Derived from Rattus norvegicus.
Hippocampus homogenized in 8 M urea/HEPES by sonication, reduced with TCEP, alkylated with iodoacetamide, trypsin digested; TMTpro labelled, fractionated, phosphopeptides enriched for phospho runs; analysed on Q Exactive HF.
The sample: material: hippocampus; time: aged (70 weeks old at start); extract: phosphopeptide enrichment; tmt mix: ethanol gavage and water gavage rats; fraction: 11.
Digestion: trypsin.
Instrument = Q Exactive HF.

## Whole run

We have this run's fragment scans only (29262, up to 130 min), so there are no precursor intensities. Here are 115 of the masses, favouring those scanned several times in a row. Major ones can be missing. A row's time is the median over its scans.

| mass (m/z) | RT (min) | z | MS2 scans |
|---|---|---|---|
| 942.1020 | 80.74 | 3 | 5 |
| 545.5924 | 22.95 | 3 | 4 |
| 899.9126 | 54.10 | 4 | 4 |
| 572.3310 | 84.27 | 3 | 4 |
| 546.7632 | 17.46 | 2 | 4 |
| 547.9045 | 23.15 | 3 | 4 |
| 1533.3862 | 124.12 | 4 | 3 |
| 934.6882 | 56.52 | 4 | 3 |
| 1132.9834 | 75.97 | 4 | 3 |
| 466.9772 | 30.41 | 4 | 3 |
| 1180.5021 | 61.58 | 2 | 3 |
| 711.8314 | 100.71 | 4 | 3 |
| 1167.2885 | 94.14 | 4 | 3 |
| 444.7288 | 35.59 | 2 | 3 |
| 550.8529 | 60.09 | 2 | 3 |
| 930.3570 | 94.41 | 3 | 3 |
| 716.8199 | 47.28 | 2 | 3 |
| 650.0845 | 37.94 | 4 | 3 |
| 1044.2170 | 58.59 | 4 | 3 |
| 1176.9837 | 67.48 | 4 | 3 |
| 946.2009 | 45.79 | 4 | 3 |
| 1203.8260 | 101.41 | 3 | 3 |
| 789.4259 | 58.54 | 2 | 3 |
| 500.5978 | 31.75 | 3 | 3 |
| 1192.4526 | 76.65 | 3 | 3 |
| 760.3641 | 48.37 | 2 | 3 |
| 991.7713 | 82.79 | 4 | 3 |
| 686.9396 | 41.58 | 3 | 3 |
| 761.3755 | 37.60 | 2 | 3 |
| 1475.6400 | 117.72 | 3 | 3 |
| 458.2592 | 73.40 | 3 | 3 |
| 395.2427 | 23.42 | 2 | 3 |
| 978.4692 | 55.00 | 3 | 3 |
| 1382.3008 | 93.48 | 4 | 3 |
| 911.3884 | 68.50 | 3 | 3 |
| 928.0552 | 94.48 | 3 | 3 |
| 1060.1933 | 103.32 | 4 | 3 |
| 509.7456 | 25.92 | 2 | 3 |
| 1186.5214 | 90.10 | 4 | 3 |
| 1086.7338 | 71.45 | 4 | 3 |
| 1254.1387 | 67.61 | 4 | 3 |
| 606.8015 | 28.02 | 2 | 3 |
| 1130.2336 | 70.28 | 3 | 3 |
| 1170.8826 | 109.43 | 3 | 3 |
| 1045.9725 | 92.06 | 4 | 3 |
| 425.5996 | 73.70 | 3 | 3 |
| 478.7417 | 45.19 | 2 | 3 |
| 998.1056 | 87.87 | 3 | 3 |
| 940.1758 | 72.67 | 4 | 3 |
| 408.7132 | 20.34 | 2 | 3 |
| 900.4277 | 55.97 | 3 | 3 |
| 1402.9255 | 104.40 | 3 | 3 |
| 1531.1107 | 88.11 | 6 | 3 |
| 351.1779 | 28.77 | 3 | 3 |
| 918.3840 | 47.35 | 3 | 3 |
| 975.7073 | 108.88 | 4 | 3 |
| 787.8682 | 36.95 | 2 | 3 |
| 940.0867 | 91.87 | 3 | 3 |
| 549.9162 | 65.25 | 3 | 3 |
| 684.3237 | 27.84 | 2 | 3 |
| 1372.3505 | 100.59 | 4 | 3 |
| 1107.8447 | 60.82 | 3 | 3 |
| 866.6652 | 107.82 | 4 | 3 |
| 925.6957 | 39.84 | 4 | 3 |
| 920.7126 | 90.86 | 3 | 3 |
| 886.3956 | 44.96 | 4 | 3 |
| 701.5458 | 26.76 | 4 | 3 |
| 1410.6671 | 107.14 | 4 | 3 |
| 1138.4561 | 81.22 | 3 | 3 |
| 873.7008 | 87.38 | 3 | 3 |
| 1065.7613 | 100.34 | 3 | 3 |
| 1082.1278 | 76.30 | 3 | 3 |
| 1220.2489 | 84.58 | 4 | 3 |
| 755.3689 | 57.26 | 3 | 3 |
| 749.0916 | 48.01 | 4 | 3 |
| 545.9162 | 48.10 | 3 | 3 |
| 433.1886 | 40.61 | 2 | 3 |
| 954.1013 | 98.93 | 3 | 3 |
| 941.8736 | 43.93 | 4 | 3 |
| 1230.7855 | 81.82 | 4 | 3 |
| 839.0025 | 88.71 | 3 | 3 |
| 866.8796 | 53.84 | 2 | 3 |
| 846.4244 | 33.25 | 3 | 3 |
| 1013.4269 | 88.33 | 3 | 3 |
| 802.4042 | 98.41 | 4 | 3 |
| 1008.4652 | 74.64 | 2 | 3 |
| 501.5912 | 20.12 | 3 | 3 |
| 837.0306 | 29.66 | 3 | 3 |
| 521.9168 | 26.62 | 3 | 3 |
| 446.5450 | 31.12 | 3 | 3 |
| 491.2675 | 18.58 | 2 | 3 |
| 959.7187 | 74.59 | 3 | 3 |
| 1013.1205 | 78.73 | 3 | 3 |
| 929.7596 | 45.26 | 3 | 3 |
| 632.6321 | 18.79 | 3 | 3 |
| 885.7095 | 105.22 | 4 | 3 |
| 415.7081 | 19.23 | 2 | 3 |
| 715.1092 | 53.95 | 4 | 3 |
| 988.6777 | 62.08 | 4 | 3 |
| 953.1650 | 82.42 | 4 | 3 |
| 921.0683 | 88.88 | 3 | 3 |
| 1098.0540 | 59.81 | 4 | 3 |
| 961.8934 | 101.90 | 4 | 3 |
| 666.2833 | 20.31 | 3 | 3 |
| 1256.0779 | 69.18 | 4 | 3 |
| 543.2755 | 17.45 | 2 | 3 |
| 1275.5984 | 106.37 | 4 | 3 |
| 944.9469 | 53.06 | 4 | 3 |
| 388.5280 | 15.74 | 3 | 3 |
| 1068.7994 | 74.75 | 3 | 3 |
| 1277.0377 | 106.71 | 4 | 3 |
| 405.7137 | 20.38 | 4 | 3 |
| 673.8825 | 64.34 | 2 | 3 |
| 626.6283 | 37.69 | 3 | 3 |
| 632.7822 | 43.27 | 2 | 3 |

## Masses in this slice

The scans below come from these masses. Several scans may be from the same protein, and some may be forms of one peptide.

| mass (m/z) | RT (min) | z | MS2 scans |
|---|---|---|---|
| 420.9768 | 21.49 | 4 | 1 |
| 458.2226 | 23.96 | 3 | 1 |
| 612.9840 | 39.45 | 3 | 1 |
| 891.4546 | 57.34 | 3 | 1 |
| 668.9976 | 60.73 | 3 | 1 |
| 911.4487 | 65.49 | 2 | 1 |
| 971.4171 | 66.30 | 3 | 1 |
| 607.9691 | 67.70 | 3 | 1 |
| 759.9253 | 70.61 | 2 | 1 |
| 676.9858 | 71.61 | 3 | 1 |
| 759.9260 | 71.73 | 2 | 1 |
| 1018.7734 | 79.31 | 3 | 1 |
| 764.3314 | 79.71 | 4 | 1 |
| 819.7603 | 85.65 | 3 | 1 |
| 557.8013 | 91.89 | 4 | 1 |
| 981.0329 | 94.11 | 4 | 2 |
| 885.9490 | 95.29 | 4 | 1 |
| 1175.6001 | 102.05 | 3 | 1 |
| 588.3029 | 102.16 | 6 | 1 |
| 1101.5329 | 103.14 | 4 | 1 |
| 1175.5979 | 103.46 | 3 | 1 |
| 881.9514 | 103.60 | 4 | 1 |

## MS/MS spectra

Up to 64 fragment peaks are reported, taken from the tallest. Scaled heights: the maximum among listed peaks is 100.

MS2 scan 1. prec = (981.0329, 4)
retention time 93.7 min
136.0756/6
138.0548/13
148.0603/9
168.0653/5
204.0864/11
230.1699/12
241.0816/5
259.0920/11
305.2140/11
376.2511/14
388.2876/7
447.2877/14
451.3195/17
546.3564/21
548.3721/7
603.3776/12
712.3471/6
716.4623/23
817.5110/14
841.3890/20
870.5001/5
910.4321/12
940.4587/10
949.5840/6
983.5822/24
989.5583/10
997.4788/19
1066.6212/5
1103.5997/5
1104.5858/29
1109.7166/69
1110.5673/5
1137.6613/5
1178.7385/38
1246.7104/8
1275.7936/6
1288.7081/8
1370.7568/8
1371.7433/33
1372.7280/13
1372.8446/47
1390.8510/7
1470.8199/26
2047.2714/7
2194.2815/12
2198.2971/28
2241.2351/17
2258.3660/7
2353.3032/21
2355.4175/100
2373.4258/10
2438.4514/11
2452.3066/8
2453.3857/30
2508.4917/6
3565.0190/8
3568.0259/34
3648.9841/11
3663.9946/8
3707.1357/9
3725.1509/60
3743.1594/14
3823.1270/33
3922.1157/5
Peak assignments:
451.3195  y1 +K(tmtpro)
1109.7166  y4 +PEK(tmtpro)
1470.8199  y7 +PPS(ph)
2453.3857  y13
376.2511  b1 +(tmtpro)-A
447.2877  b2 +A
546.3564  b3 +V
603.3776  b4 +G
716.4623  b5 +L
817.5110  b6 +T
1103.5997  b9 +GND
1178.7385  y5-H3PO4
1275.7936  y6-H3PO4
1372.8446  y7-H3PO4
2047.2714  y10-H3PO4
2258.3660  y12-H3PO4
2355.4175  y13-H3PO4
1370.7568  b12-H3PO4
870.5001  int. PPNK(tmtpro)E
983.5822  int. PPNK(tmtpro)EL
305.2140  tag ion
Candidates:
* (tmtpro)-AAVGLTGNDIAT(ph)PPNK(tmtpro)ELPPS(ph)PEK(tmtpro)K(tmtpro) (firm)
Protein: Microtubule-associated protein 4 (Map4, Q5M7W5)

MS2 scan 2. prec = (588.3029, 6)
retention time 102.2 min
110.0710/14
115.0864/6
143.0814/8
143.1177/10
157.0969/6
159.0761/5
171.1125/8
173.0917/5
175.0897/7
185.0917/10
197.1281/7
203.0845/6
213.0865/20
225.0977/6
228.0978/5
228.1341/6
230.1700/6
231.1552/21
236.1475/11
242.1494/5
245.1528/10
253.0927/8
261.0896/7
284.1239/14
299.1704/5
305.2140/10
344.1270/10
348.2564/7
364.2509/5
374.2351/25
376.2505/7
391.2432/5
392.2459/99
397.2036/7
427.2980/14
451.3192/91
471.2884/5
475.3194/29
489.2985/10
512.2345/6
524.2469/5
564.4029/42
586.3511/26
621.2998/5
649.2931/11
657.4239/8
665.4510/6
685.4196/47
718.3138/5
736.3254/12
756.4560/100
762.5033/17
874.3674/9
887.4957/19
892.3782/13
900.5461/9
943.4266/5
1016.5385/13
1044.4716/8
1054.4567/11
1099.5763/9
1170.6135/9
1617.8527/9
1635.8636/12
Peak assignments:
451.3192  y1 +K(tmtpro)
564.4029  y2 +L
665.4510  y3 +T
762.5033  y4 +P
392.2459  b1 +(tmtpro)-S
489.2985  b2 +P
586.3511  b3 +P
685.4196  b4 +V
756.4560  b5 +A
887.4957  b6 +M
1016.5385  b7 +E
471.2884  b2-H2O
1099.5763  b8-H2O
1170.6135  b9-H2O
364.2509  a1
657.4239  a4
115.0864  int. AA-CO
143.0814  int. AA
143.1177  int. VA-CO
157.0969  int. GV
159.0761  int. AS
171.1125  int. VA
173.0917  int. TA
175.0897  int. AM-CO
185.0917  int. SP
197.1281  int. PV
203.0845  int. AM
213.0865  int. PD
225.0977  int. DH-CO
228.1341  int. GVA
242.1494  int. VAA
253.0927  int. DH
261.0896  int. ME
284.1239  int. PDA
299.1704  int. GVAA
512.2345  int. PDALD
649.2931  int. PDALDH
110.0710  immonium H
305.2140  tag ion
Candidates:
* (tmtpro)-SPPVAMETASTGVAAVPDALDHS(ph)SSPTLK(tmtpro) (speculative)
* (tmtpro)-SPPVAMET(ph)ASTGVAAVPDALDHSSSPTLK(tmtpro) (speculative)
* (tmtpro)-SPPVAMETAS(ph)TGVAAVPDALDHSSSPTLK(tmtpro) (speculative)
* (tmtpro)-SPPVAMETAST(ph)GVAAVPDALDHSSSPTLK(tmtpro) (speculative)
Same sequence; the site is what is uncertain.
Protein: Reticulon-1 (Rtn1, Q64548), if the peptide is right

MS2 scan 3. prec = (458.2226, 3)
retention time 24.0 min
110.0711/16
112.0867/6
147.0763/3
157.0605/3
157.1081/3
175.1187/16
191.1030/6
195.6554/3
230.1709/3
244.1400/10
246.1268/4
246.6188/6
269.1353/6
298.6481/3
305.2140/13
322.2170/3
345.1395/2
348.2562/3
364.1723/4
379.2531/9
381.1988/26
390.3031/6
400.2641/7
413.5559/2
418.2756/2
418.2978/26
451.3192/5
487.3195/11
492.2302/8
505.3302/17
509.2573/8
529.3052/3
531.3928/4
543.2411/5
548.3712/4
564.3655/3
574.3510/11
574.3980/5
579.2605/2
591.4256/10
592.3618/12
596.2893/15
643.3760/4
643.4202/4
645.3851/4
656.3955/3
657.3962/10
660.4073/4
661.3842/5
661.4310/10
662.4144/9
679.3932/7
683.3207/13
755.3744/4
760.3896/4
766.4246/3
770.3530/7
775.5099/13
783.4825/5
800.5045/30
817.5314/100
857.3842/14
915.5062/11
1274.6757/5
Peak assignments:
175.1187  y1 +R
418.2978  b1 +(tmtpro)-L
505.3302  b2 +S
592.3618  b3 +S
679.3932  b4 +S
766.4246  b5 +S
157.1081  y1-H2O
244.1400  y2-H3PO4
381.1988  y3-H3PO4
191.1030  y3-H3PO4++
509.2573  y4-H3PO4
596.2893  y5-H3PO4
298.6481  y5-H3PO4++
683.3207  y6-H3PO4
770.3530  y7-H3PO4
857.3842  y8-H3PO4
487.3195  b2-H2O
574.3510  b3-H2O
661.3842  b4-H2O
390.3031  a1
564.3655  a3
110.0711  immonium H
112.0867  immonium R-NH3
305.2140  tag ion
Candidates:
* (tmtpro)-LSSSSQHS(ph)R (firm)
Protein: Voltage-dependent L-type calcium channel subunit beta-4 (Cacnb4, D4A055)

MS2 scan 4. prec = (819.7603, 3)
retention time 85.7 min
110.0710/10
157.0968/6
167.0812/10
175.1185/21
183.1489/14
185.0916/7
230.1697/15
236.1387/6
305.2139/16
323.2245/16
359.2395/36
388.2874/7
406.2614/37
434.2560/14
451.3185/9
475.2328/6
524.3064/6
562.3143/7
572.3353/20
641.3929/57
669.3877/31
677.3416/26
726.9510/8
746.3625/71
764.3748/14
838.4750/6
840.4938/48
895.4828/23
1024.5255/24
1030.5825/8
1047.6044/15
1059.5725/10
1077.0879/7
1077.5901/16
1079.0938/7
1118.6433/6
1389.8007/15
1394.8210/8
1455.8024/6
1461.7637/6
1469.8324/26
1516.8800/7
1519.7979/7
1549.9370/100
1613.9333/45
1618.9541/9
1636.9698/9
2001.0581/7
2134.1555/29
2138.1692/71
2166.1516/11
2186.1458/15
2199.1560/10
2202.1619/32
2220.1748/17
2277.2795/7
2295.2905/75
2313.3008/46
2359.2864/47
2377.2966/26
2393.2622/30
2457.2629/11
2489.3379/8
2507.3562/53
Peak assignments:
175.1185  y1 +R
359.2395  y3 +AI
840.4938  y8
1516.8800  y11 +PM(ox)K(tmtpro)
1613.9333  y12 +P
434.2560  b1 +(tmtpro)-E
562.3143  b2 +Q
677.3416  b3 +D
669.3877  y6-NH3
1549.9370  y12-CH4SO
746.3625  b4-H3PO4
1519.7979  b8-H3PO4
2001.0581  b13-H3PO4
406.2614  a1
2457.2629  prec
305.2139  tag ion
Candidates:
* (tmtpro)-EQDS(ph)PPM(ox)K(tmtpro)PGVLDAIR (firm)
Protein: Reticulon-1 (Rtn1, Q64548)

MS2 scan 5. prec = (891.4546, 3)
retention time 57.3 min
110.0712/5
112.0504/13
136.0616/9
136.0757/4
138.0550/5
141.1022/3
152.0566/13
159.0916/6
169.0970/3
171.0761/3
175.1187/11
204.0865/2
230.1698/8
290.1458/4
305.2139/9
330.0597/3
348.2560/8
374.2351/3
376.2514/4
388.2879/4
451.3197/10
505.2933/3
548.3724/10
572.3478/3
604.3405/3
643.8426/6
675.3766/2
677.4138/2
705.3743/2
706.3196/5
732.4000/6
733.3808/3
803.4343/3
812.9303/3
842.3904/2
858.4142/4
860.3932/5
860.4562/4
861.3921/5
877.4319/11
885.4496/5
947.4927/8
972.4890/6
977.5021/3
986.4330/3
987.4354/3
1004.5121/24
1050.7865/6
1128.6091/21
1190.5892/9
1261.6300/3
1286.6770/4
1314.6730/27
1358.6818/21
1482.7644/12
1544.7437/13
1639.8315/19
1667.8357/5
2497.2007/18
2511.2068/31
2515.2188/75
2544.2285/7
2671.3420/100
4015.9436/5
Peak assignments:
175.1187  y1 +R
604.3405  y6
675.3766  y7 +A
732.4000  y8 +G
803.4343  y9 +A
860.4562  y10 +G
947.4927  y11 +S
1004.5121  y12 +G
1190.5892  y13 +W
1261.6300  y14 +A
1358.6818  y15 +P
1544.7437  y17 +GE
1128.6091  b8
1314.6730  b10 +GE
1482.7644  b12 +PA
572.3478  b3-NH3
1286.6770  a10
885.4496  prec-H2O+++
159.0916  immonium W
305.2139  tag ion
Candidates:
* (tmtpro)-GARPAQQDGEPAWGSGAGAGVVSSR (firm)
Protein: Reticulon-1 (Rtn1, Q64548)

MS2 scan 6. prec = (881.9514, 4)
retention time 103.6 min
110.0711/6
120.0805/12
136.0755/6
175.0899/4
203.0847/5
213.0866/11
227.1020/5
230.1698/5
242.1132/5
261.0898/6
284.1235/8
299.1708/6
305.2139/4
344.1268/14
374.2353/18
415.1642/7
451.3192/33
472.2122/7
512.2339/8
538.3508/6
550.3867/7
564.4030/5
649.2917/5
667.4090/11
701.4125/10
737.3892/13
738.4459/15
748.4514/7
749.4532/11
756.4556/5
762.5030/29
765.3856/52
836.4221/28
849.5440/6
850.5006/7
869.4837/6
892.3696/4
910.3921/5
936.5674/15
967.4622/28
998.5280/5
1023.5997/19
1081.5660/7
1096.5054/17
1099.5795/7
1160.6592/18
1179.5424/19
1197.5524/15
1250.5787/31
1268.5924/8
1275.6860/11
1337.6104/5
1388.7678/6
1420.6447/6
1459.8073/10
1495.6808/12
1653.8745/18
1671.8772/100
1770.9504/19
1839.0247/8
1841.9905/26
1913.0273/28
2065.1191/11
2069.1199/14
Peak assignments:
451.3192  y1 +K(tmtpro)
564.4030  y2 +L
762.5030  y4 +PT
936.5674  y6 +SS
1023.5997  y7 +S
1160.6592  y8 +H
1275.6860  y9 +D
1388.7678  y10 +L
1459.8073  y11 +A
1671.8772  y13 +PD
1770.9504  y14 +V
1841.9905  y15 +A
1913.0273  y16 +A
2069.1199  y18 +GV
472.2122  b1 +(tmtpro)-S(ph)
765.3856  b4 +PPV
836.4221  b5 +A
967.4622  b6 +M
1096.5054  b7 +E
1197.5524  b8 +T
1268.5924  b9 +A
1653.8745  y13-H2O
667.4090  b4-H3PO4
738.4459  b5-H3PO4
869.4837  b6-H3PO4
998.5280  b7-H3PO4
1099.5795  b8-H3PO4
1179.5424  b8-H2O
1250.5787  b9-H2O
1337.6104  b10-H2O
1495.6808  b12-H2O
737.3892  a4
175.0899  int. AM-CO
203.0847  int. AM
213.0866  int. PD
261.0898  int. ME
284.1235  int. PDA
299.1708  int. GVAA
512.2339  int. PDALD
649.2917  int. PDALDH
110.0711  immonium H
305.2139  tag ion
Candidates:
* (tmtpro)-S(ph)PPVAMETASTGVAAVPDALDHSSSPTLK(tmtpro) (firm)
Protein: Reticulon-1 (Rtn1, Q64548)

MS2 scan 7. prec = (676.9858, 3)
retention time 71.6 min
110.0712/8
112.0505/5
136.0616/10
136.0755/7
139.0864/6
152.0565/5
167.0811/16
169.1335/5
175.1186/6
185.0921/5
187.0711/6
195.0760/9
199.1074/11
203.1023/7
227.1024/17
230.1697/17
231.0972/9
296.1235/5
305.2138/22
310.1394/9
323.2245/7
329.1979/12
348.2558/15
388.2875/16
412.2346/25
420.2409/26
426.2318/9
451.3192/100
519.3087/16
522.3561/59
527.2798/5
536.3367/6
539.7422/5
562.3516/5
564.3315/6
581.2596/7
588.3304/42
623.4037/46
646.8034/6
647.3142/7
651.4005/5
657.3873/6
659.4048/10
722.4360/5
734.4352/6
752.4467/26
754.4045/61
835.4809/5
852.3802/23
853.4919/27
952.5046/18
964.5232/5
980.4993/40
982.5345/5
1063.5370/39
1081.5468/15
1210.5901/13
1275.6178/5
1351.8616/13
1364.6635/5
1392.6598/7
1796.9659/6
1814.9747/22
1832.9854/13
Peak assignments:
451.3192  y1 +K(tmtpro)
522.3561  y2 +A
623.4037  y3 +T
752.4467  y4 +E
853.4919  y5 +T
982.5345  y6 +E
420.2409  b1 +(tmtpro)-D
519.3087  b2 +V
734.4352  y4-H2O
835.4809  y5-H2O
964.5232  y6-H2O
588.3304  b3-H3PO4
852.3802  b5-H3PO4
305.2138  tag ion
Candidates:
* (tmtpro)-DVS(ph)PS(ph)PETETAK(tmtpro) (firm)
Protein: Microtubule-associated protein 4 (Map4, Q5M7W5)

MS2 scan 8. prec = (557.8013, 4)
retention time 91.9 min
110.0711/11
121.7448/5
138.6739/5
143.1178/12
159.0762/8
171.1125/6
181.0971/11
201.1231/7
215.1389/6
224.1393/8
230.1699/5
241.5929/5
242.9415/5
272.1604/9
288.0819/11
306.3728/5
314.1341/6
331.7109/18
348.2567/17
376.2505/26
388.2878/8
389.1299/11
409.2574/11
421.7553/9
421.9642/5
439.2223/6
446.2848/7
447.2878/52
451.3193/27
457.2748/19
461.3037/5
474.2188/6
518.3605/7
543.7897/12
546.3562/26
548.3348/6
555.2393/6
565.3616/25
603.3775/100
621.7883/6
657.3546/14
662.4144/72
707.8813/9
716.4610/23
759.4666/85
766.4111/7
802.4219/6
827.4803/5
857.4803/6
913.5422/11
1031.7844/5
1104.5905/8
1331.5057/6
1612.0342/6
Against scan 1, the neutral mass is about 1692.93 Da lighter. Recurring here: that scan's b1, b2, b3, b4, b5 and y1.
Peak assignments:
451.3193  y1 +K(tmtpro)
565.3616  y2 +N
662.4144  y3 +P
331.7109  y3++
759.4666  y4 +P
376.2505  b1 +(tmtpro)-A
447.2878  b2 +A
546.3562  b3 +V
603.3775  b4 +G
716.4610  b5 +L
1104.5905  b9
548.3348  y2-NH3
421.7553  y5-H3PO4++
913.5422  y6-H3PO4
457.2748  y6-H3PO4++
657.3546  y10-H3PO4++
707.8813  y11-H3PO4++
348.2567  a1
518.3605  a3
143.1178  int. AV-CO
159.0762  int. TG
171.1125  int. AV
215.1389  int. LT
272.1604  int. GLT
288.0819  int. GN(deam)D
389.1299  int. TGN(deam)D
Candidates:
* (tmtpro)-AAVGLTGN(deam)DIAT(ph)PPNK(tmtpro) (good)
Protein: Microtubule-associated protein 4 (Map4, Q5M7W5)

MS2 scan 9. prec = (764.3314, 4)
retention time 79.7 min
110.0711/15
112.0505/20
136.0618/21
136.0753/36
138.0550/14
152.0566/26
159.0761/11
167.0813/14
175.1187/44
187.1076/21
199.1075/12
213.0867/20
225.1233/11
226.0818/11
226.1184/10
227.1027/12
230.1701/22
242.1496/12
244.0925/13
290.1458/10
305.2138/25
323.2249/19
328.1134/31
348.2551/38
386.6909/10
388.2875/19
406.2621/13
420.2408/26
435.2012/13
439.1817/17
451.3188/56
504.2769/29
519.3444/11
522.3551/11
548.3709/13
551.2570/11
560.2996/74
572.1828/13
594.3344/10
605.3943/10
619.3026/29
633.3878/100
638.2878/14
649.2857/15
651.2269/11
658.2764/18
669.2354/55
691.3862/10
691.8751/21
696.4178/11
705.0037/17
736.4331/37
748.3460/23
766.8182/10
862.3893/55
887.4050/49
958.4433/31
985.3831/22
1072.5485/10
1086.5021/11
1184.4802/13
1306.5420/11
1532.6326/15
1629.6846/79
Peak assignments:
175.1187  y1 +R
504.2769  y4 +TVE
619.3026  y5 +D
748.3460  y6 +E
862.3893  y7 +N
1306.5420  y11
1532.6326  y13 +PE
766.8182  y13++
1629.6846  y14 +P
658.2764  b3 +(tmtpro)-GS(ph)E
985.3831  b6 +PDD
1184.4802  b8 +AQ
560.2996  b3-H3PO4
887.4050  b6-H3PO4
958.4433  b7-H3PO4
1086.5021  b8-H3PO4
328.1134  int. PDD
439.1817  int. PPED
572.1828  int. PEDDD
669.2354  int. PPEDDD
305.2138  tag ion
Candidates:
* (tmtpro)-GS(ph)EPDDAQLQPPEDDDVNEDTVER (firm)
Protein: RELT-like protein 2 (Rell2, Q5FVJ4)

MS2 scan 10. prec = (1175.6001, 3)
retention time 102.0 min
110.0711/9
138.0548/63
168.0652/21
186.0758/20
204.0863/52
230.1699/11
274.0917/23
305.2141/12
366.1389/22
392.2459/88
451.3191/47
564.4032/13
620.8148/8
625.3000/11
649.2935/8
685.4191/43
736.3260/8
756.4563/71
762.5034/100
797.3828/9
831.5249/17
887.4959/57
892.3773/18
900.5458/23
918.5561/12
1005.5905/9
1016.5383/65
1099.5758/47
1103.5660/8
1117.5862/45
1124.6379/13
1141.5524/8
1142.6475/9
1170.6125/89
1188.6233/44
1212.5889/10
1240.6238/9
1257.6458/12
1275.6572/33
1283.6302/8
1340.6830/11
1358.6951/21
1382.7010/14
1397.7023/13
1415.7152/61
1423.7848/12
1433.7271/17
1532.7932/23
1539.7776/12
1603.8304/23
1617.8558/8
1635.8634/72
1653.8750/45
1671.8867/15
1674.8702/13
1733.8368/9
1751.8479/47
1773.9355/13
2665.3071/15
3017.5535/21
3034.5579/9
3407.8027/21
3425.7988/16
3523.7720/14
Same neutral mass as scan 6, in a different charge state, but 2 min earlier. A modification may sit on another residue here, which would move the fragments between the two sites. Shared peaks include scan 6's y1, y2 and y4.
Peak assignments:
451.3191  y1 +K(tmtpro)
564.4032  y2 +L
762.5034  y4 +PT
1103.5660  y7 +SSS(ph)
1240.6238  y8 +H
620.8148  y8++
1539.7776  y11 +ALD
1751.8479  y13 +PD
392.2459  b1 +(tmtpro)-S
685.4191  b4 +PPV
756.4563  b5 +A
887.4959  b6 +M
1016.5383  b7 +E
1117.5862  b8 +T
1188.6233  b9 +A
1275.6572  b10 +S
1433.7271  b12 +TG
1532.7932  b13 +V
1603.8304  b14 +A
1674.8702  b15 +A
1773.9355  b16 +V
831.5249  y5-H3PO4
918.5561  y6-H3PO4
1005.5905  y7-H3PO4
1142.6475  y8-H3PO4
1653.8750  y13-H3PO4
1733.8368  y13-H2O
1099.5758  b8-H2O
1170.6125  b9-H2O
1257.6458  b10-H2O
1358.6951  b11-H2O
1415.7152  b12-H2O
2665.3071  b25-H3PO4
625.3000  int. PPVAME
649.2935  int. PDALDH
110.0711  immonium H
305.2141  tag ion
Candidates:
* (tmtpro)-SPPVAMETASTGVAAVPDALDHSSS(ph)PTLK(tmtpro) (tentative)
* (tmtpro)-SPPVAMETASTGVAAVPDALDHS(ph)SSPTLK(tmtpro) (speculative)
Same sequence; the site is what is uncertain.
Protein: Reticulon-1 (Rtn1, Q64548)

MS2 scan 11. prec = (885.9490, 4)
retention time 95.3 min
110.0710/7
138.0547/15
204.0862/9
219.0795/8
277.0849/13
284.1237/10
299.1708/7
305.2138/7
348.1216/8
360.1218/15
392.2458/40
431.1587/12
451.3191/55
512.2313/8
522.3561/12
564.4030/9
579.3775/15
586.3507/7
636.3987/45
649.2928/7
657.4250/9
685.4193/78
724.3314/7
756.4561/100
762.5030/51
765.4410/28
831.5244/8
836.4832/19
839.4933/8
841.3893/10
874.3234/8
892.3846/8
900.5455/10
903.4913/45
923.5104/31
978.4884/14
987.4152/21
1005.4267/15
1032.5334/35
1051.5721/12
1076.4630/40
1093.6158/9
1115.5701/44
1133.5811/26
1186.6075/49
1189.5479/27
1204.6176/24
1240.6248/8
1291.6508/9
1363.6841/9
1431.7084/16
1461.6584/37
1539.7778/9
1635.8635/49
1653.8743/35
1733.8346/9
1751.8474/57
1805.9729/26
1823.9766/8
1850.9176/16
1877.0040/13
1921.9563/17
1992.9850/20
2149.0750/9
Against scan 6, the neutral mass is about 15.99 Da heavier. Recurring here: scan 6's y1, y2 and y4.
Peak assignments:
451.3191  y1 +K(tmtpro)
564.4030  y2 +L
762.5030  y4 +PT
1240.6248  y8
1539.7778  y11 +ALD
1751.8474  y13 +PD
1850.9176  y14 +V
1921.9563  y15 +A
1992.9850  y16 +A
2149.0750  y18 +GV
392.2458  b1 +(tmtpro)-S
586.3507  b3 +PP
685.4193  b4 +V
756.4561  b5 +A
903.4913  b6 +M(ox)
1032.5334  b7 +E
1133.5811  b8 +T
1204.6176  b9 +A
1291.6508  b10 +S
831.5244  y5-H3PO4
1653.8743  y13-H3PO4
1733.8346  y13-H2O
1823.9766  y15-H3PO4
839.4933  b6-CH4SO
1115.5701  b8-H2O
1186.6075  b9-H2O
1431.7084  b12-H2O
657.4250  a4
219.0795  int. AM(ox)
277.0849  int. M(ox)E
284.1237  int. PDA
299.1708  int. GVAA
348.1216  int. AM(ox)E
512.2313  int. PDALD
649.2928  int. PDALDH
110.0710  immonium H
305.2138  tag ion
Candidates:
* (tmtpro)-SPPVAM(ox)ETASTGVAAVPDALDHSSS(ph)PTLK(tmtpro) (good)
* (tmtpro)-SPPVAM(ox)ETASTGVAAVPDALDHS(ph)SSPTLK(tmtpro) (speculative)
* (tmtpro)-SPPVAM(ox)ETASTGVAAVPDALDHSS(ph)SPTLK(tmtpro) (speculative)
Same sequence; the site is what is uncertain.
Protein: Reticulon-1 (Rtn1, Q64548)

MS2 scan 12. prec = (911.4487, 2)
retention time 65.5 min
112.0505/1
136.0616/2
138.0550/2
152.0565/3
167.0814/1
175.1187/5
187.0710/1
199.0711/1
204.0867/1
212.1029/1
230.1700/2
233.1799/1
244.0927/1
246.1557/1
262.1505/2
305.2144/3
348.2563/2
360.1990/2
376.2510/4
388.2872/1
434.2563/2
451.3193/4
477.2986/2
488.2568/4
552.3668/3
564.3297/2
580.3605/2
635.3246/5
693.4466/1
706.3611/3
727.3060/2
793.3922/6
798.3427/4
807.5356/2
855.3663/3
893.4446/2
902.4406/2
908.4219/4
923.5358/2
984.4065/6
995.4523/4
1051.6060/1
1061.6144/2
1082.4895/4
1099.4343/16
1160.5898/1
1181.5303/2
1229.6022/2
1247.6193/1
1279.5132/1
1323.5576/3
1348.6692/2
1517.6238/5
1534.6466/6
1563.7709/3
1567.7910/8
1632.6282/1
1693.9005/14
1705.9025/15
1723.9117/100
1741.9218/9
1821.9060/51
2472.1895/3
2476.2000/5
Peak assignments:
175.1187  y1 +R
262.1505  y2 +S
376.2510  b1 +(tmtpro)-A
477.2986  b2 +T
564.3297  b3 +S
1061.6144  b8
1160.5898  y12-H3PO4
1247.6193  y13-H3PO4
1348.6692  y14-H3PO4
348.2563  a1
902.4406  prec-H2O++
305.2144  tag ion
Candidates:
* (tmtpro)-ATSPSTLVS(ph)TGSSSR (speculative)
* (tmtpro)-ATSPSTLVSTGSS(ph)SR (speculative)
* (tmtpro)-ATSPSTLVSTGS(ph)SSR (speculative)
* (tmtpro)-ATSPSTLVST(ph)GSSSR (speculative)
Same sequence; the site is what is uncertain.
Protein: Microtubule-associated protein 4 (Map4, Q5M7W5)

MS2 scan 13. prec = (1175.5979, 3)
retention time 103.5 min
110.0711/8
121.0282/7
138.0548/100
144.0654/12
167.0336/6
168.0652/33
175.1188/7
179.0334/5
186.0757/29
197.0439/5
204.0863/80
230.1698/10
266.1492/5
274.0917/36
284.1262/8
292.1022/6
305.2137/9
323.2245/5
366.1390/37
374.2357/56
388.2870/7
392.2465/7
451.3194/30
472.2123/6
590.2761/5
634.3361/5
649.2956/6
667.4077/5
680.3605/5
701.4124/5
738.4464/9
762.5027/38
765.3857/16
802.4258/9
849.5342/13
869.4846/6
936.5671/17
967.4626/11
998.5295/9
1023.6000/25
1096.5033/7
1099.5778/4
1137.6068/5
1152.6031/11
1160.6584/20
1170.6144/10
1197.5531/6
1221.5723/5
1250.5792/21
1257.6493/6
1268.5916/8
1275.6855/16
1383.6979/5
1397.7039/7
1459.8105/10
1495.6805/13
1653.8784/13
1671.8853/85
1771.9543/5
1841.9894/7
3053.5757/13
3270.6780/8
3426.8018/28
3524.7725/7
The same neutral mass as scan 6, at another charge and at about the same time. The peaks in common include scan 6's y4, y6, y7, y8, y9, y11, y13 and y15.
Peak assignments:
451.3194  y1 +K(tmtpro)
762.5027  y4 +PTL
849.5342  y5 +S
936.5671  y6 +S
1023.6000  y7 +S
1160.6584  y8 +H
1275.6855  y9 +D
1459.8105  y11 +AL
1671.8853  y13 +PD
1841.9894  y15 +AV
3053.5757  y28
472.2123  b1 +(tmtpro)-S(ph)
765.3857  b4 +PPV
967.4626  b6 +AM
1096.5033  b7 +E
1197.5531  b8 +T
1268.5916  b9 +A
1653.8784  y13-H2O
667.4077  b4-H3PO4
738.4464  b5-H3PO4
869.4846  b6-H3PO4
998.5295  b7-H3PO4
1099.5778  b8-H3PO4
1170.6144  b9-H3PO4
1250.5792  b9-H2O
1257.6493  b10-H3PO4
1495.6805  b12-H2O
3524.7725  prec
284.1262  int. PDA
649.2956  int. PDALDH
110.0711  immonium H
305.2137  tag ion
Candidates:
* (tmtpro)-S(ph)PPVAMETASTGVAAVPDALDHSSSPTLK(tmtpro) (firm)
Protein: Reticulon-1 (Rtn1, Q64548)

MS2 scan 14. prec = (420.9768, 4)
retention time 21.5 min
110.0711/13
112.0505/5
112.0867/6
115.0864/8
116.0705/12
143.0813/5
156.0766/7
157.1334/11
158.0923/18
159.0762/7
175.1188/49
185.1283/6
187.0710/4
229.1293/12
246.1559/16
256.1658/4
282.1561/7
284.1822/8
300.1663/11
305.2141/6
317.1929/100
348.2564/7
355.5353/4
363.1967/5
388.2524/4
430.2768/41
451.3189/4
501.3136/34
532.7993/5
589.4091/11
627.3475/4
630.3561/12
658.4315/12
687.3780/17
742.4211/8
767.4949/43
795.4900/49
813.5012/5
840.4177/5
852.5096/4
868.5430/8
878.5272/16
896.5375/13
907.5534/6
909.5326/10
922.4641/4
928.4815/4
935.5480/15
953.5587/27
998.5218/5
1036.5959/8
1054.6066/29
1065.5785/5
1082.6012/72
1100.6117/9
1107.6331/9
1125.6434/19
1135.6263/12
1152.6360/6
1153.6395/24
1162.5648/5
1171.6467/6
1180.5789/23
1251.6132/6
Peak assignments:
175.1188  y1 +R
246.1559  y2 +A
317.1929  y3 +A
430.2768  y4 +L
501.3136  y5 +A
1180.5789  b8
1251.6132  b9 +A
158.0923  y1-NH3
229.1293  y2-NH3
300.1663  y3-NH3
1082.6012  b8-H3PO4
1162.5648  b8-H2O
1153.6395  b9-H3PO4
348.2564  a1
115.0864  int. AA-CO
143.0813  int. AA
157.1334  int. AL-CO
185.1283  int. AL
256.1658  int. ALA
112.0867  immonium R-NH3
305.2141  tag ion
Candidates:
* (tmtpro)-AQQPAS(ph)RGALAAR (good)
Protein: Xylosyltransferase 1 (Xylt1, A0A0G2K6K1)

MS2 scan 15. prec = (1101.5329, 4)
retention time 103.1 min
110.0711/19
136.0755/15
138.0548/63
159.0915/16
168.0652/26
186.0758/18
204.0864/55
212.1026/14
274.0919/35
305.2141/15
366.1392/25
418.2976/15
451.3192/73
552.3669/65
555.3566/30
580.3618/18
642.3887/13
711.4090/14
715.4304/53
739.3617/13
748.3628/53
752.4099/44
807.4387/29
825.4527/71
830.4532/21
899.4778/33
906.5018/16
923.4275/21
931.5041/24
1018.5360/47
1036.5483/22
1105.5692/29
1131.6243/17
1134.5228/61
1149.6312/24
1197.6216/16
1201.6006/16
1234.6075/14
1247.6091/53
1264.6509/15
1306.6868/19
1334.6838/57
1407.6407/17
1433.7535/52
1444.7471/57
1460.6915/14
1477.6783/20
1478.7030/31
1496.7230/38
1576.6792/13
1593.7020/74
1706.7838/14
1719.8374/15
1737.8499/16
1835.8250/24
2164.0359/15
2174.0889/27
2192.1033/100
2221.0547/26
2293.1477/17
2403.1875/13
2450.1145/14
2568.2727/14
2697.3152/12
Peak assignments:
451.3192  y1 +K(tmtpro)
552.3669  y2 +T
715.4304  y3 +Y
830.4532  y4 +D
931.5041  y5 +T
1018.5360  y6 +S
1105.5692  y7 +S
1234.6075  y8 +E
1444.7471  y10 +PL
2192.1033  y17
2293.1477  y18 +T
2568.2727  y20 +FQ
2697.3152  y21 +E
418.2976  b1 +(tmtpro)-L
555.3566  b2 +H
642.3887  b3 +S
923.4275  b5 +S(ph)N
1134.5228  b7 +PN
1247.6091  b8 +L
1407.6407  b9 +C(cam)
1593.7020  b11 +AD
1706.7838  b12 +I
1835.8250  b13 +E
2174.0889  y17-H2O
2403.1875  y19-H2O
711.4090  b4-H3PO4
825.4527  b5-H3PO4
1036.5483  b7-H3PO4
1149.6312  b8-H3PO4
1576.6792  b11-NH3
748.3628  b11-H3PO4++
1737.8499  b13-H3PO4
212.1026  int. NP
110.0711  immonium H
136.0755  immonium Y
305.2141  tag ion
Candidates:
* (tmtpro)-LHSS(ph)NPNLC(cam)ADIEFQTPPSHLTDPLESSTDYTK(tmtpro) (good)
* (tmtpro)-LHS(ph)SNPNLC(cam)ADIEFQTPPSHLTDPLESSTDYTK(tmtpro) (speculative)
Same sequence; the site is what is uncertain.
Protein: Oxysterol-binding protein (Osbpl6, A6HMH4)

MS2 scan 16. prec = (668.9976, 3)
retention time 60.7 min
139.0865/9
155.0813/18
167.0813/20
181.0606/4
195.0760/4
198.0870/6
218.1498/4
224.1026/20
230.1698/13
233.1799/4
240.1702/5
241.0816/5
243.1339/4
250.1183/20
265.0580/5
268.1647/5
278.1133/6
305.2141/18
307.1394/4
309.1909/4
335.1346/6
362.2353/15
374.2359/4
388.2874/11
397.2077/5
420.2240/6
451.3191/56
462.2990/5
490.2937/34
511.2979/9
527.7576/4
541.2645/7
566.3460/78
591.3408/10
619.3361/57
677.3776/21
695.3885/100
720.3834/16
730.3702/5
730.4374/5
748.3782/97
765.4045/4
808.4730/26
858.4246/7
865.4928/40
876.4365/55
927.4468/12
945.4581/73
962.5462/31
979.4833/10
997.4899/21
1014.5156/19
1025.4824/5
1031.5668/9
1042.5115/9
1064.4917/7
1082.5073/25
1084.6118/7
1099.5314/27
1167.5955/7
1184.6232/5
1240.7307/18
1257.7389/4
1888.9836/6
Peak assignments:
451.3191  y1 +K(tmtpro)
566.3460  y2 +D
695.3885  y3 +E
808.4730  y4 +L
865.4928  y5 +G
962.5462  y6 +P
362.2353  b1 +(tmtpro)-G
490.2937  b2 +Q
619.3361  b3 +E
748.3782  b4 +E
876.4365  b5 +Q
677.3776  y3-H2O
1031.5668  y7-H3PO4
730.3702  b4-H2O
858.4246  b5-H2O
945.4581  b6-H3PO4
1042.5115  b7-H3PO4
1099.5314  b8-H3PO4
462.2990  a2
591.3408  a3
720.3834  a4
155.0813  int. PG
243.1339  int. LE
265.0580  int. S(ph)P
268.1647  int. PGL
397.2077  int. PGLE
305.2141  tag ion
Candidates:
* (tmtpro)-GQEEQS(ph)PGLEDK(tmtpro) (firm)
Protein: Reticulon-1 (Rtn1, Q64548)

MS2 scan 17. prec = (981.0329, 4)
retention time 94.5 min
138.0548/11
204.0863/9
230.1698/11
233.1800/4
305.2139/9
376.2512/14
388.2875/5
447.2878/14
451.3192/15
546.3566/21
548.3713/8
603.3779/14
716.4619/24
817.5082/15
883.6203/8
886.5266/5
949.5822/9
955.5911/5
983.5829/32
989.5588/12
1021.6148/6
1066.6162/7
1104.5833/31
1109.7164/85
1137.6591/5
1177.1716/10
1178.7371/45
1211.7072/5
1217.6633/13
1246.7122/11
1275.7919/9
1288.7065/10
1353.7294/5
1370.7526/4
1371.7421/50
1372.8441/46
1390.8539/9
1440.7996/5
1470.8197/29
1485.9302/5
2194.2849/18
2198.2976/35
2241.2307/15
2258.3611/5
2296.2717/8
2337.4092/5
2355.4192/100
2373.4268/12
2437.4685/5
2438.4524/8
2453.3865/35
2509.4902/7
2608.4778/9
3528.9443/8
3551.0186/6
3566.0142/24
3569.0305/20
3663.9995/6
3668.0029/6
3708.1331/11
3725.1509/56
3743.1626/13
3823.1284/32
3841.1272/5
Same precursor as scan 1. Shared peaks include that scan's b3, b4, b5, b6, y1, y4, y7 and y13.
Peak assignments:
451.3192  y1 +K(tmtpro)
883.6203  y2 +K(tmtpro)
1109.7164  y4 +PE
1470.8197  y7 +PPS(ph)
2453.3865  y13
376.2512  b1 +(tmtpro)-A
447.2878  b2 +A
546.3566  b3 +V
603.3779  b4 +G
716.4619  b5 +L
817.5082  b6 +T
1178.7371  y5-H3PO4
1275.7919  y6-H3PO4
1372.8441  y7-H3PO4
1485.9302  y8-H3PO4
2258.3611  y12-H3PO4
2355.4192  y13-H3PO4
1370.7526  b12-H3PO4
1177.1716  b18-H3PO4++
886.5266  int. PNK(tmtpro)EL
983.5829  int. PPNK(tmtpro)EL
305.2139  tag ion
Candidates:
* (tmtpro)-AAVGLTGNDIAT(ph)PPNK(tmtpro)ELPPS(ph)PEK(tmtpro)K(tmtpro) (good)
Protein: Microtubule-associated protein 4 (Map4, Q5M7W5)

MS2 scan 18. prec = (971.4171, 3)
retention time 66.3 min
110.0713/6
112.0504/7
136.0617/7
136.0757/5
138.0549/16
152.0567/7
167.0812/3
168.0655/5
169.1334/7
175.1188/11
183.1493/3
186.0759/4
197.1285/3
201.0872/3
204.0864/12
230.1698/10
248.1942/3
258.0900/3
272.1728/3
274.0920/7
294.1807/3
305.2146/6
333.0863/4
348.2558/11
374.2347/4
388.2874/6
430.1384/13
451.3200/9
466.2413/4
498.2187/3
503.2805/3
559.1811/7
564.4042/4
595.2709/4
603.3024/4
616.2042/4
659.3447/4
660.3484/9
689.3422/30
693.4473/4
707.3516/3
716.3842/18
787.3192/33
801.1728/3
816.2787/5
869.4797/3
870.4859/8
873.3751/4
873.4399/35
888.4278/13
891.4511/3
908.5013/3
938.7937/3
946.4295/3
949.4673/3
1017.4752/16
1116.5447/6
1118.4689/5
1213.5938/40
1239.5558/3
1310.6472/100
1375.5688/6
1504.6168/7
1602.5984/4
Peak assignments:
175.1188  y1 +R
466.2413  y3 +YQ
603.3024  y4 +H
716.3842  y5 +I
888.4278  y7 +GD
1017.4752  y8 +E
1116.5447  y9 +V
1213.5938  y10 +P
1310.6472  y11 +P
787.3192  b4
1602.5984  b12
503.2805  b2-H3PO4
689.3422  b4-H3PO4
946.4295  b6-H3PO4
1118.4689  b8-H3PO4
1375.5688  b11-H3PO4
1504.6168  b12-H3PO4
169.1334  int. PV-CO
197.1285  int. PV
201.0872  int. AE
258.0900  int. PC(cam)
294.1807  int. PPV
333.0863  int. C(cam)GD
430.1384  int. PC(cam)GD
498.2187  int. PVEGD
559.1811  int. PC(cam)GDE
595.2709  int. PPVEGD
616.2042  int. PC(cam)GDEG
110.0713  immonium H
136.0757  immonium Y
305.2146  tag ion
Candidates:
* (tmtpro)-S(ph)EGEPC(cam)GDEGAEPPVEGDIHYQR (firm)
Protein: Vesicular inhibitory amino acid transporter (Slc32a1, O35458)

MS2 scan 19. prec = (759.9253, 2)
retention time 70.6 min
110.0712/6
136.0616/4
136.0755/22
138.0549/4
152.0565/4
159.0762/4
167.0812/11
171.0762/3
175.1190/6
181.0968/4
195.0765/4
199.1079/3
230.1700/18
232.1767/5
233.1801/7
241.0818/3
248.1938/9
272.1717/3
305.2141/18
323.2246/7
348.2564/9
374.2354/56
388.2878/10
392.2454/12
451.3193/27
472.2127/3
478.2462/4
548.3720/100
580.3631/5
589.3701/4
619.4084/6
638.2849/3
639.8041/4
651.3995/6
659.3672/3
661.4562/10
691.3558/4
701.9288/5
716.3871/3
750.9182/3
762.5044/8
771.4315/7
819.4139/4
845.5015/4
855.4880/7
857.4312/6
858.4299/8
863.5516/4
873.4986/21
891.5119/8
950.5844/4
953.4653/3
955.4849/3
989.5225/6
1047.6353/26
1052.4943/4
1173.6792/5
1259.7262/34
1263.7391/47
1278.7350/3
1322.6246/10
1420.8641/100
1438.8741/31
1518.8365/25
Peak assignments:
451.3193  y1 +K(tmtpro)
548.3720  y2 +P
661.4562  y3 +L
762.5044  y4 +T
863.5516  y5 +T
950.5844  y6 +S
1047.6353  y7 +P
472.2127  b1 +(tmtpro)-S(ph)
638.2849  b3-H2O
659.3672  b4-H3PO4
873.4986  b6-H3PO4
953.4653  b6-H2O
750.9182  prec-H2O++
1518.8365  prec
305.2141  tag ion
Candidates:
* (tmtpro)-S(ph)PSTTLPK(tmtpro) (firm)
Protein: Microtubule-associated protein 4 (Map4, Q5M7W5)

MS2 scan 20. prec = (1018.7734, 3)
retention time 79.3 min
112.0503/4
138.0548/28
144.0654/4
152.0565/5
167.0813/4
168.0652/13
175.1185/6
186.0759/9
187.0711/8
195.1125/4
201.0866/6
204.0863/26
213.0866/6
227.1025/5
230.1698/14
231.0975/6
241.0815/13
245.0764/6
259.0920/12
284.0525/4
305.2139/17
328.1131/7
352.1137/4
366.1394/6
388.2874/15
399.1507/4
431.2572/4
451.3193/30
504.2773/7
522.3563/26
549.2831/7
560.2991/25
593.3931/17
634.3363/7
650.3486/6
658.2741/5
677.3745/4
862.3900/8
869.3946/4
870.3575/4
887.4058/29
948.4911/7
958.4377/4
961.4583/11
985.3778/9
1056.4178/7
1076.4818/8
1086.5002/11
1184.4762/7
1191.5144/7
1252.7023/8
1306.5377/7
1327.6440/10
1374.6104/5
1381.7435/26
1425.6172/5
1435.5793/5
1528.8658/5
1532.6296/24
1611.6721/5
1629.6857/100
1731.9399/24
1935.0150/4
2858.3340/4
Same neutral mass as scan 9, in a different charge state and at about the same time. The peaks in common include scan 9's b6, b8, y1, y4, y7, y11, y13 and y14.
Peak assignments:
175.1185  y1 +R
504.2773  y4 +TVE
862.3900  y7 +NED
961.4583  y8 +V
1076.4818  y9 +D
1191.5144  y10 +D
1306.5377  y11 +D
1435.5793  y12 +E
1532.6296  y13 +P
1629.6857  y14 +P
658.2741  b3 +(tmtpro)-GS(ph)E
870.3575  b5 +PD
985.3778  b6 +D
1056.4178  b7 +A
1184.4762  b8 +Q
1425.6172  b10 +LQ
1611.6721  y14-H2O
431.2572  b2-H3PO4
560.2991  b3-H3PO4
887.4058  b6-H3PO4
958.4377  b7-H3PO4
1086.5002  b8-H3PO4
1327.6440  b10-H3PO4
187.0711  int. DA
195.1125  int. PP
213.0866  int. PD
227.1025  int. EP
245.0764  int. ED
328.1131  int. PDD
399.1507  int. PDDA
305.2139  tag ion
Candidates:
* (tmtpro)-GS(ph)EPDDAQLQPPEDDDVNEDTVER (firm)
Protein: RELT-like protein 2 (Rell2, Q5FVJ4)

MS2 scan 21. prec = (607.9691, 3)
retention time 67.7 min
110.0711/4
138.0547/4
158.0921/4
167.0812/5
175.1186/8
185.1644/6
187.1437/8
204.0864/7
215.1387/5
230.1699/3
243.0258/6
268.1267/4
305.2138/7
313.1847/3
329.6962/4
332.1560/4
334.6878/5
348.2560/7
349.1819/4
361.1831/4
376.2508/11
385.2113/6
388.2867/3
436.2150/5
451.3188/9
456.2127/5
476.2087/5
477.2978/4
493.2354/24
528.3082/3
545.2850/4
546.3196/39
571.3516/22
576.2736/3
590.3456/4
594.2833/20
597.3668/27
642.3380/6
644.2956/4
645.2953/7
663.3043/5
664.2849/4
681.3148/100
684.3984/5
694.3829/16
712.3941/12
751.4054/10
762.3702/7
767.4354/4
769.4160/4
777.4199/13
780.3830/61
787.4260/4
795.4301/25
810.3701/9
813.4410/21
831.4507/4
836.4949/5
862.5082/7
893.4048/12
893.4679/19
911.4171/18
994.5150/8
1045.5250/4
Peak assignments:
175.1186  y1 +R
349.1819  y3 +SS
436.2150  y4 +S
493.2354  y5 +G
594.2833  y6 +T
681.3148  y7 +S
780.3830  y8 +V
893.4679  y9 +L
994.5150  y10 +T
376.2508  b1 +(tmtpro)-A
477.2978  b2 +T
644.2956  b3 +S(ph)
158.0921  y1-NH3
332.1560  y3-NH3
476.2087  y5-NH3
576.2736  y6-H2O
663.3043  y7-H2O
664.2849  y7-NH3
762.3702  y8-H2O
546.3196  b3-H3PO4
810.3701  b5-H2O
831.4507  b6-H3PO4
911.4171  b6-H2O
348.2560  a1
187.1437  int. TL-CO
215.1387  int. TL
305.2138  tag ion
Candidates:
* (tmtpro)-ATS(ph)PSTLVSTGSSSR (firm)
Protein: Microtubule-associated protein 4 (Map4, Q5M7W5)

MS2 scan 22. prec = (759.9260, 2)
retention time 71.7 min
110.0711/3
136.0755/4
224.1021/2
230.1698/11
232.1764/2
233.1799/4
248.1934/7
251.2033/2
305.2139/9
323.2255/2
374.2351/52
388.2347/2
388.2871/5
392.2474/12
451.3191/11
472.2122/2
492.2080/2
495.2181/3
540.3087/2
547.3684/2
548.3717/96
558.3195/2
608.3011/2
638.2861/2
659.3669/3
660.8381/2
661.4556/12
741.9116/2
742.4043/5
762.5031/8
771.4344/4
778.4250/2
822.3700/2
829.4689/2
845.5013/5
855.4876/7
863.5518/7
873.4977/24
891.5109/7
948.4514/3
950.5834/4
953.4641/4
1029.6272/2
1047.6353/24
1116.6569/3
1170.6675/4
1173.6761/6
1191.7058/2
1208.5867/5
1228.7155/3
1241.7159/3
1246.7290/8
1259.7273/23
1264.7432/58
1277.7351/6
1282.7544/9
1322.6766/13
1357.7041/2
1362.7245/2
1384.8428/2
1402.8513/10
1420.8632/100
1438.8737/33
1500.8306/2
The same precursor as scan 19. Shared peaks include that scan's b1, y1, y2, y3, y4, y5, y6 and y7.
Peak assignments:
451.3191  y1 +K(tmtpro)
548.3717  y2 +P
661.4556  y3 +L
762.5031  y4 +T
863.5518  y5 +T
950.5834  y6 +S
1047.6353  y7 +P
472.2122  b1 +(tmtpro)-S(ph)
1029.6272  y7-H2O
558.3195  b3-H3PO4
638.2861  b3-H2O
659.3669  b4-H3PO4
873.4977  b6-H3PO4
953.4641  b6-H2O
305.2139  tag ion
Candidates:
* (tmtpro)-S(ph)PSTTLPK(tmtpro) (firm)
Protein: Microtubule-associated protein 4 (Map4, Q5M7W5)

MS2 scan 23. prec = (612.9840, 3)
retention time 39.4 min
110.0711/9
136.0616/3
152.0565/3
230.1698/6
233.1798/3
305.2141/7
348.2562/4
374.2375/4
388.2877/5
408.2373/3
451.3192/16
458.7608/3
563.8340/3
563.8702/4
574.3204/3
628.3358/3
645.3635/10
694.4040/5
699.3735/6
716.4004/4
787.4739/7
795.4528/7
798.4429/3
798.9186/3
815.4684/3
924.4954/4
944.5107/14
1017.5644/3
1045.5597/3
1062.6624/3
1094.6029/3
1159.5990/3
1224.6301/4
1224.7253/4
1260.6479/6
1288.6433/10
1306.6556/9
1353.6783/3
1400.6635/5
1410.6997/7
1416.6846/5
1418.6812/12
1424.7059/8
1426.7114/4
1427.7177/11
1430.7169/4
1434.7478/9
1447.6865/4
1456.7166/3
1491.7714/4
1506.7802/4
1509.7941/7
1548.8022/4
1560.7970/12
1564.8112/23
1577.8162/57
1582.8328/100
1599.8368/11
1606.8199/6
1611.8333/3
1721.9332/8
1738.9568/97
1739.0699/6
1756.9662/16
Peak assignments:
451.3192  y1 +K(tmtpro)
694.4040  y3 +NE
795.4528  y4 +T
924.4954  y5 +E
1094.6029  y7 +AV
645.3635  b3-H3PO4
716.4004  b4-H3PO4
815.4684  b5-H3PO4
408.2373  b5-H3PO4++
944.5107  b6-H3PO4
1045.5597  b7-H3PO4
1159.5990  b8-H3PO4
1288.6433  b9-H3PO4
305.2141  tag ion
Candidates:
* (tmtpro)-S(ph)RDAVETNEK(tmtpro) (good)
Protein: B-TFIID TATA-box binding protein associated factor 1 (Btaf1, F1LW16)

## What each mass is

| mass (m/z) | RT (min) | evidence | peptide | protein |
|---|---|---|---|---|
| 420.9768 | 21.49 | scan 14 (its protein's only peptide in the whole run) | (tmtpro)-AQQPAS(ph)RGALAAR | Xylt1 (rests on one peptide) |
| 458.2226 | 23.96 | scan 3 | (tmtpro)-LSSSSQHS(ph)R | Cacnb4 |
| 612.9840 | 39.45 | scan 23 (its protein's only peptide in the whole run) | (tmtpro)-S(ph)RDAVETNEK(tmtpro) | Btaf1 (rests on one peptide) |
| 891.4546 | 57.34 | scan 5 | (tmtpro)-GARPAQQDGEPAWGSGAGAGVVSSR | Rtn1 |
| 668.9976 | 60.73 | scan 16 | (tmtpro)-GQEEQS(ph)PGLEDK(tmtpro) | Rtn1 |
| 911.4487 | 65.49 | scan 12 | (tmtpro)-ATSPSTLVS(ph)TGSSSR (site uncertain) | Map4 |
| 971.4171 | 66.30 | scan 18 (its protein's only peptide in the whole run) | (tmtpro)-S(ph)EGEPC(cam)GDEGAEPPVEGDIHYQR | Slc32a1 (rests on one peptide) |
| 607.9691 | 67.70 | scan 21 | (tmtpro)-ATS(ph)PSTLVSTGSSSR | Map4 |
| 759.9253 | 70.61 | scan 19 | (tmtpro)-S(ph)PSTTLPK(tmtpro) | Map4 |
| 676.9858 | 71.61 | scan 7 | (tmtpro)-DVS(ph)PS(ph)PETETAK(tmtpro) | Map4 |
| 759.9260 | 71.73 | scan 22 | (tmtpro)-S(ph)PSTTLPK(tmtpro) | Map4 |
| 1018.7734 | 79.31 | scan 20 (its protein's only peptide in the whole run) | (tmtpro)-GS(ph)EPDDAQLQPPEDDDVNEDTVER | Rell2 (rests on one peptide) |
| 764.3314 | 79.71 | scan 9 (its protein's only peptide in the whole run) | (tmtpro)-GS(ph)EPDDAQLQPPEDDDVNEDTVER | Rell2 (rests on one peptide) |
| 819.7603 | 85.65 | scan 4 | (tmtpro)-EQDS(ph)PPM(ox)K(tmtpro)PGVLDAIR | Rtn1 |
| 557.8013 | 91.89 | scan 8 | (tmtpro)-AAVGLTGN(deam)DIAT(ph)PPNK(tmtpro) | Map4 |
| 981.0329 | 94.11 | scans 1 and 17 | (tmtpro)-AAVGLTGNDIAT(ph)PPNK(tmtpro)ELPPS(ph)PEK(tmtpro)K(tmtpro) | Map4 |
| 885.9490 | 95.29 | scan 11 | (tmtpro)-SPPVAM(ox)ETASTGVAAVPDALDHSSS(ph)PTLK(tmtpro) (site uncertain) | Rtn1 |
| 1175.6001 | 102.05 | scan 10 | (tmtpro)-SPPVAMETASTGVAAVPDALDHSSS(ph)PTLK(tmtpro) (site uncertain) | Rtn1 |
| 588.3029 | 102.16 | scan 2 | (tmtpro)-SPPVAMETASTGVAAVPDALDHS(ph)SSPTLK(tmtpro) (only a guess) | Rtn1, if the peptide is right |
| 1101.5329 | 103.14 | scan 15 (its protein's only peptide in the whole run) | (tmtpro)-LHSS(ph)NPNLC(cam)ADIEFQTPPSHLTDPLESSTDYTK(tmtpro) (site uncertain) | Osbpl6 (rests on one peptide) |
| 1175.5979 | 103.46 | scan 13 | (tmtpro)-S(ph)PPVAMETASTGVAAVPDALDHSSSPTLK(tmtpro) | Rtn1 |
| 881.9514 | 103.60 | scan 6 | (tmtpro)-S(ph)PPVAMETASTGVAAVPDALDHSSSPTLK(tmtpro) | Rtn1 |

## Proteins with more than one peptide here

- Scans 1, 7, 8, 12, 17, 19, 21 and 22: 5 peptides of Microtubule-associated protein 4 (Map4, Q5M7W5). These scans cover residues 518-529, 648-672 and 784-806 of its 1057 residues.
- Scans 4, 5, 6, 10, 11, 13 and 16: 4 peptides of Reticulon-1 (Rtn1, Q64548). These scans cover residues 35-59, 68-96, 205-216 and 482-497 of its 777 residues. Scan 2 may belong here too.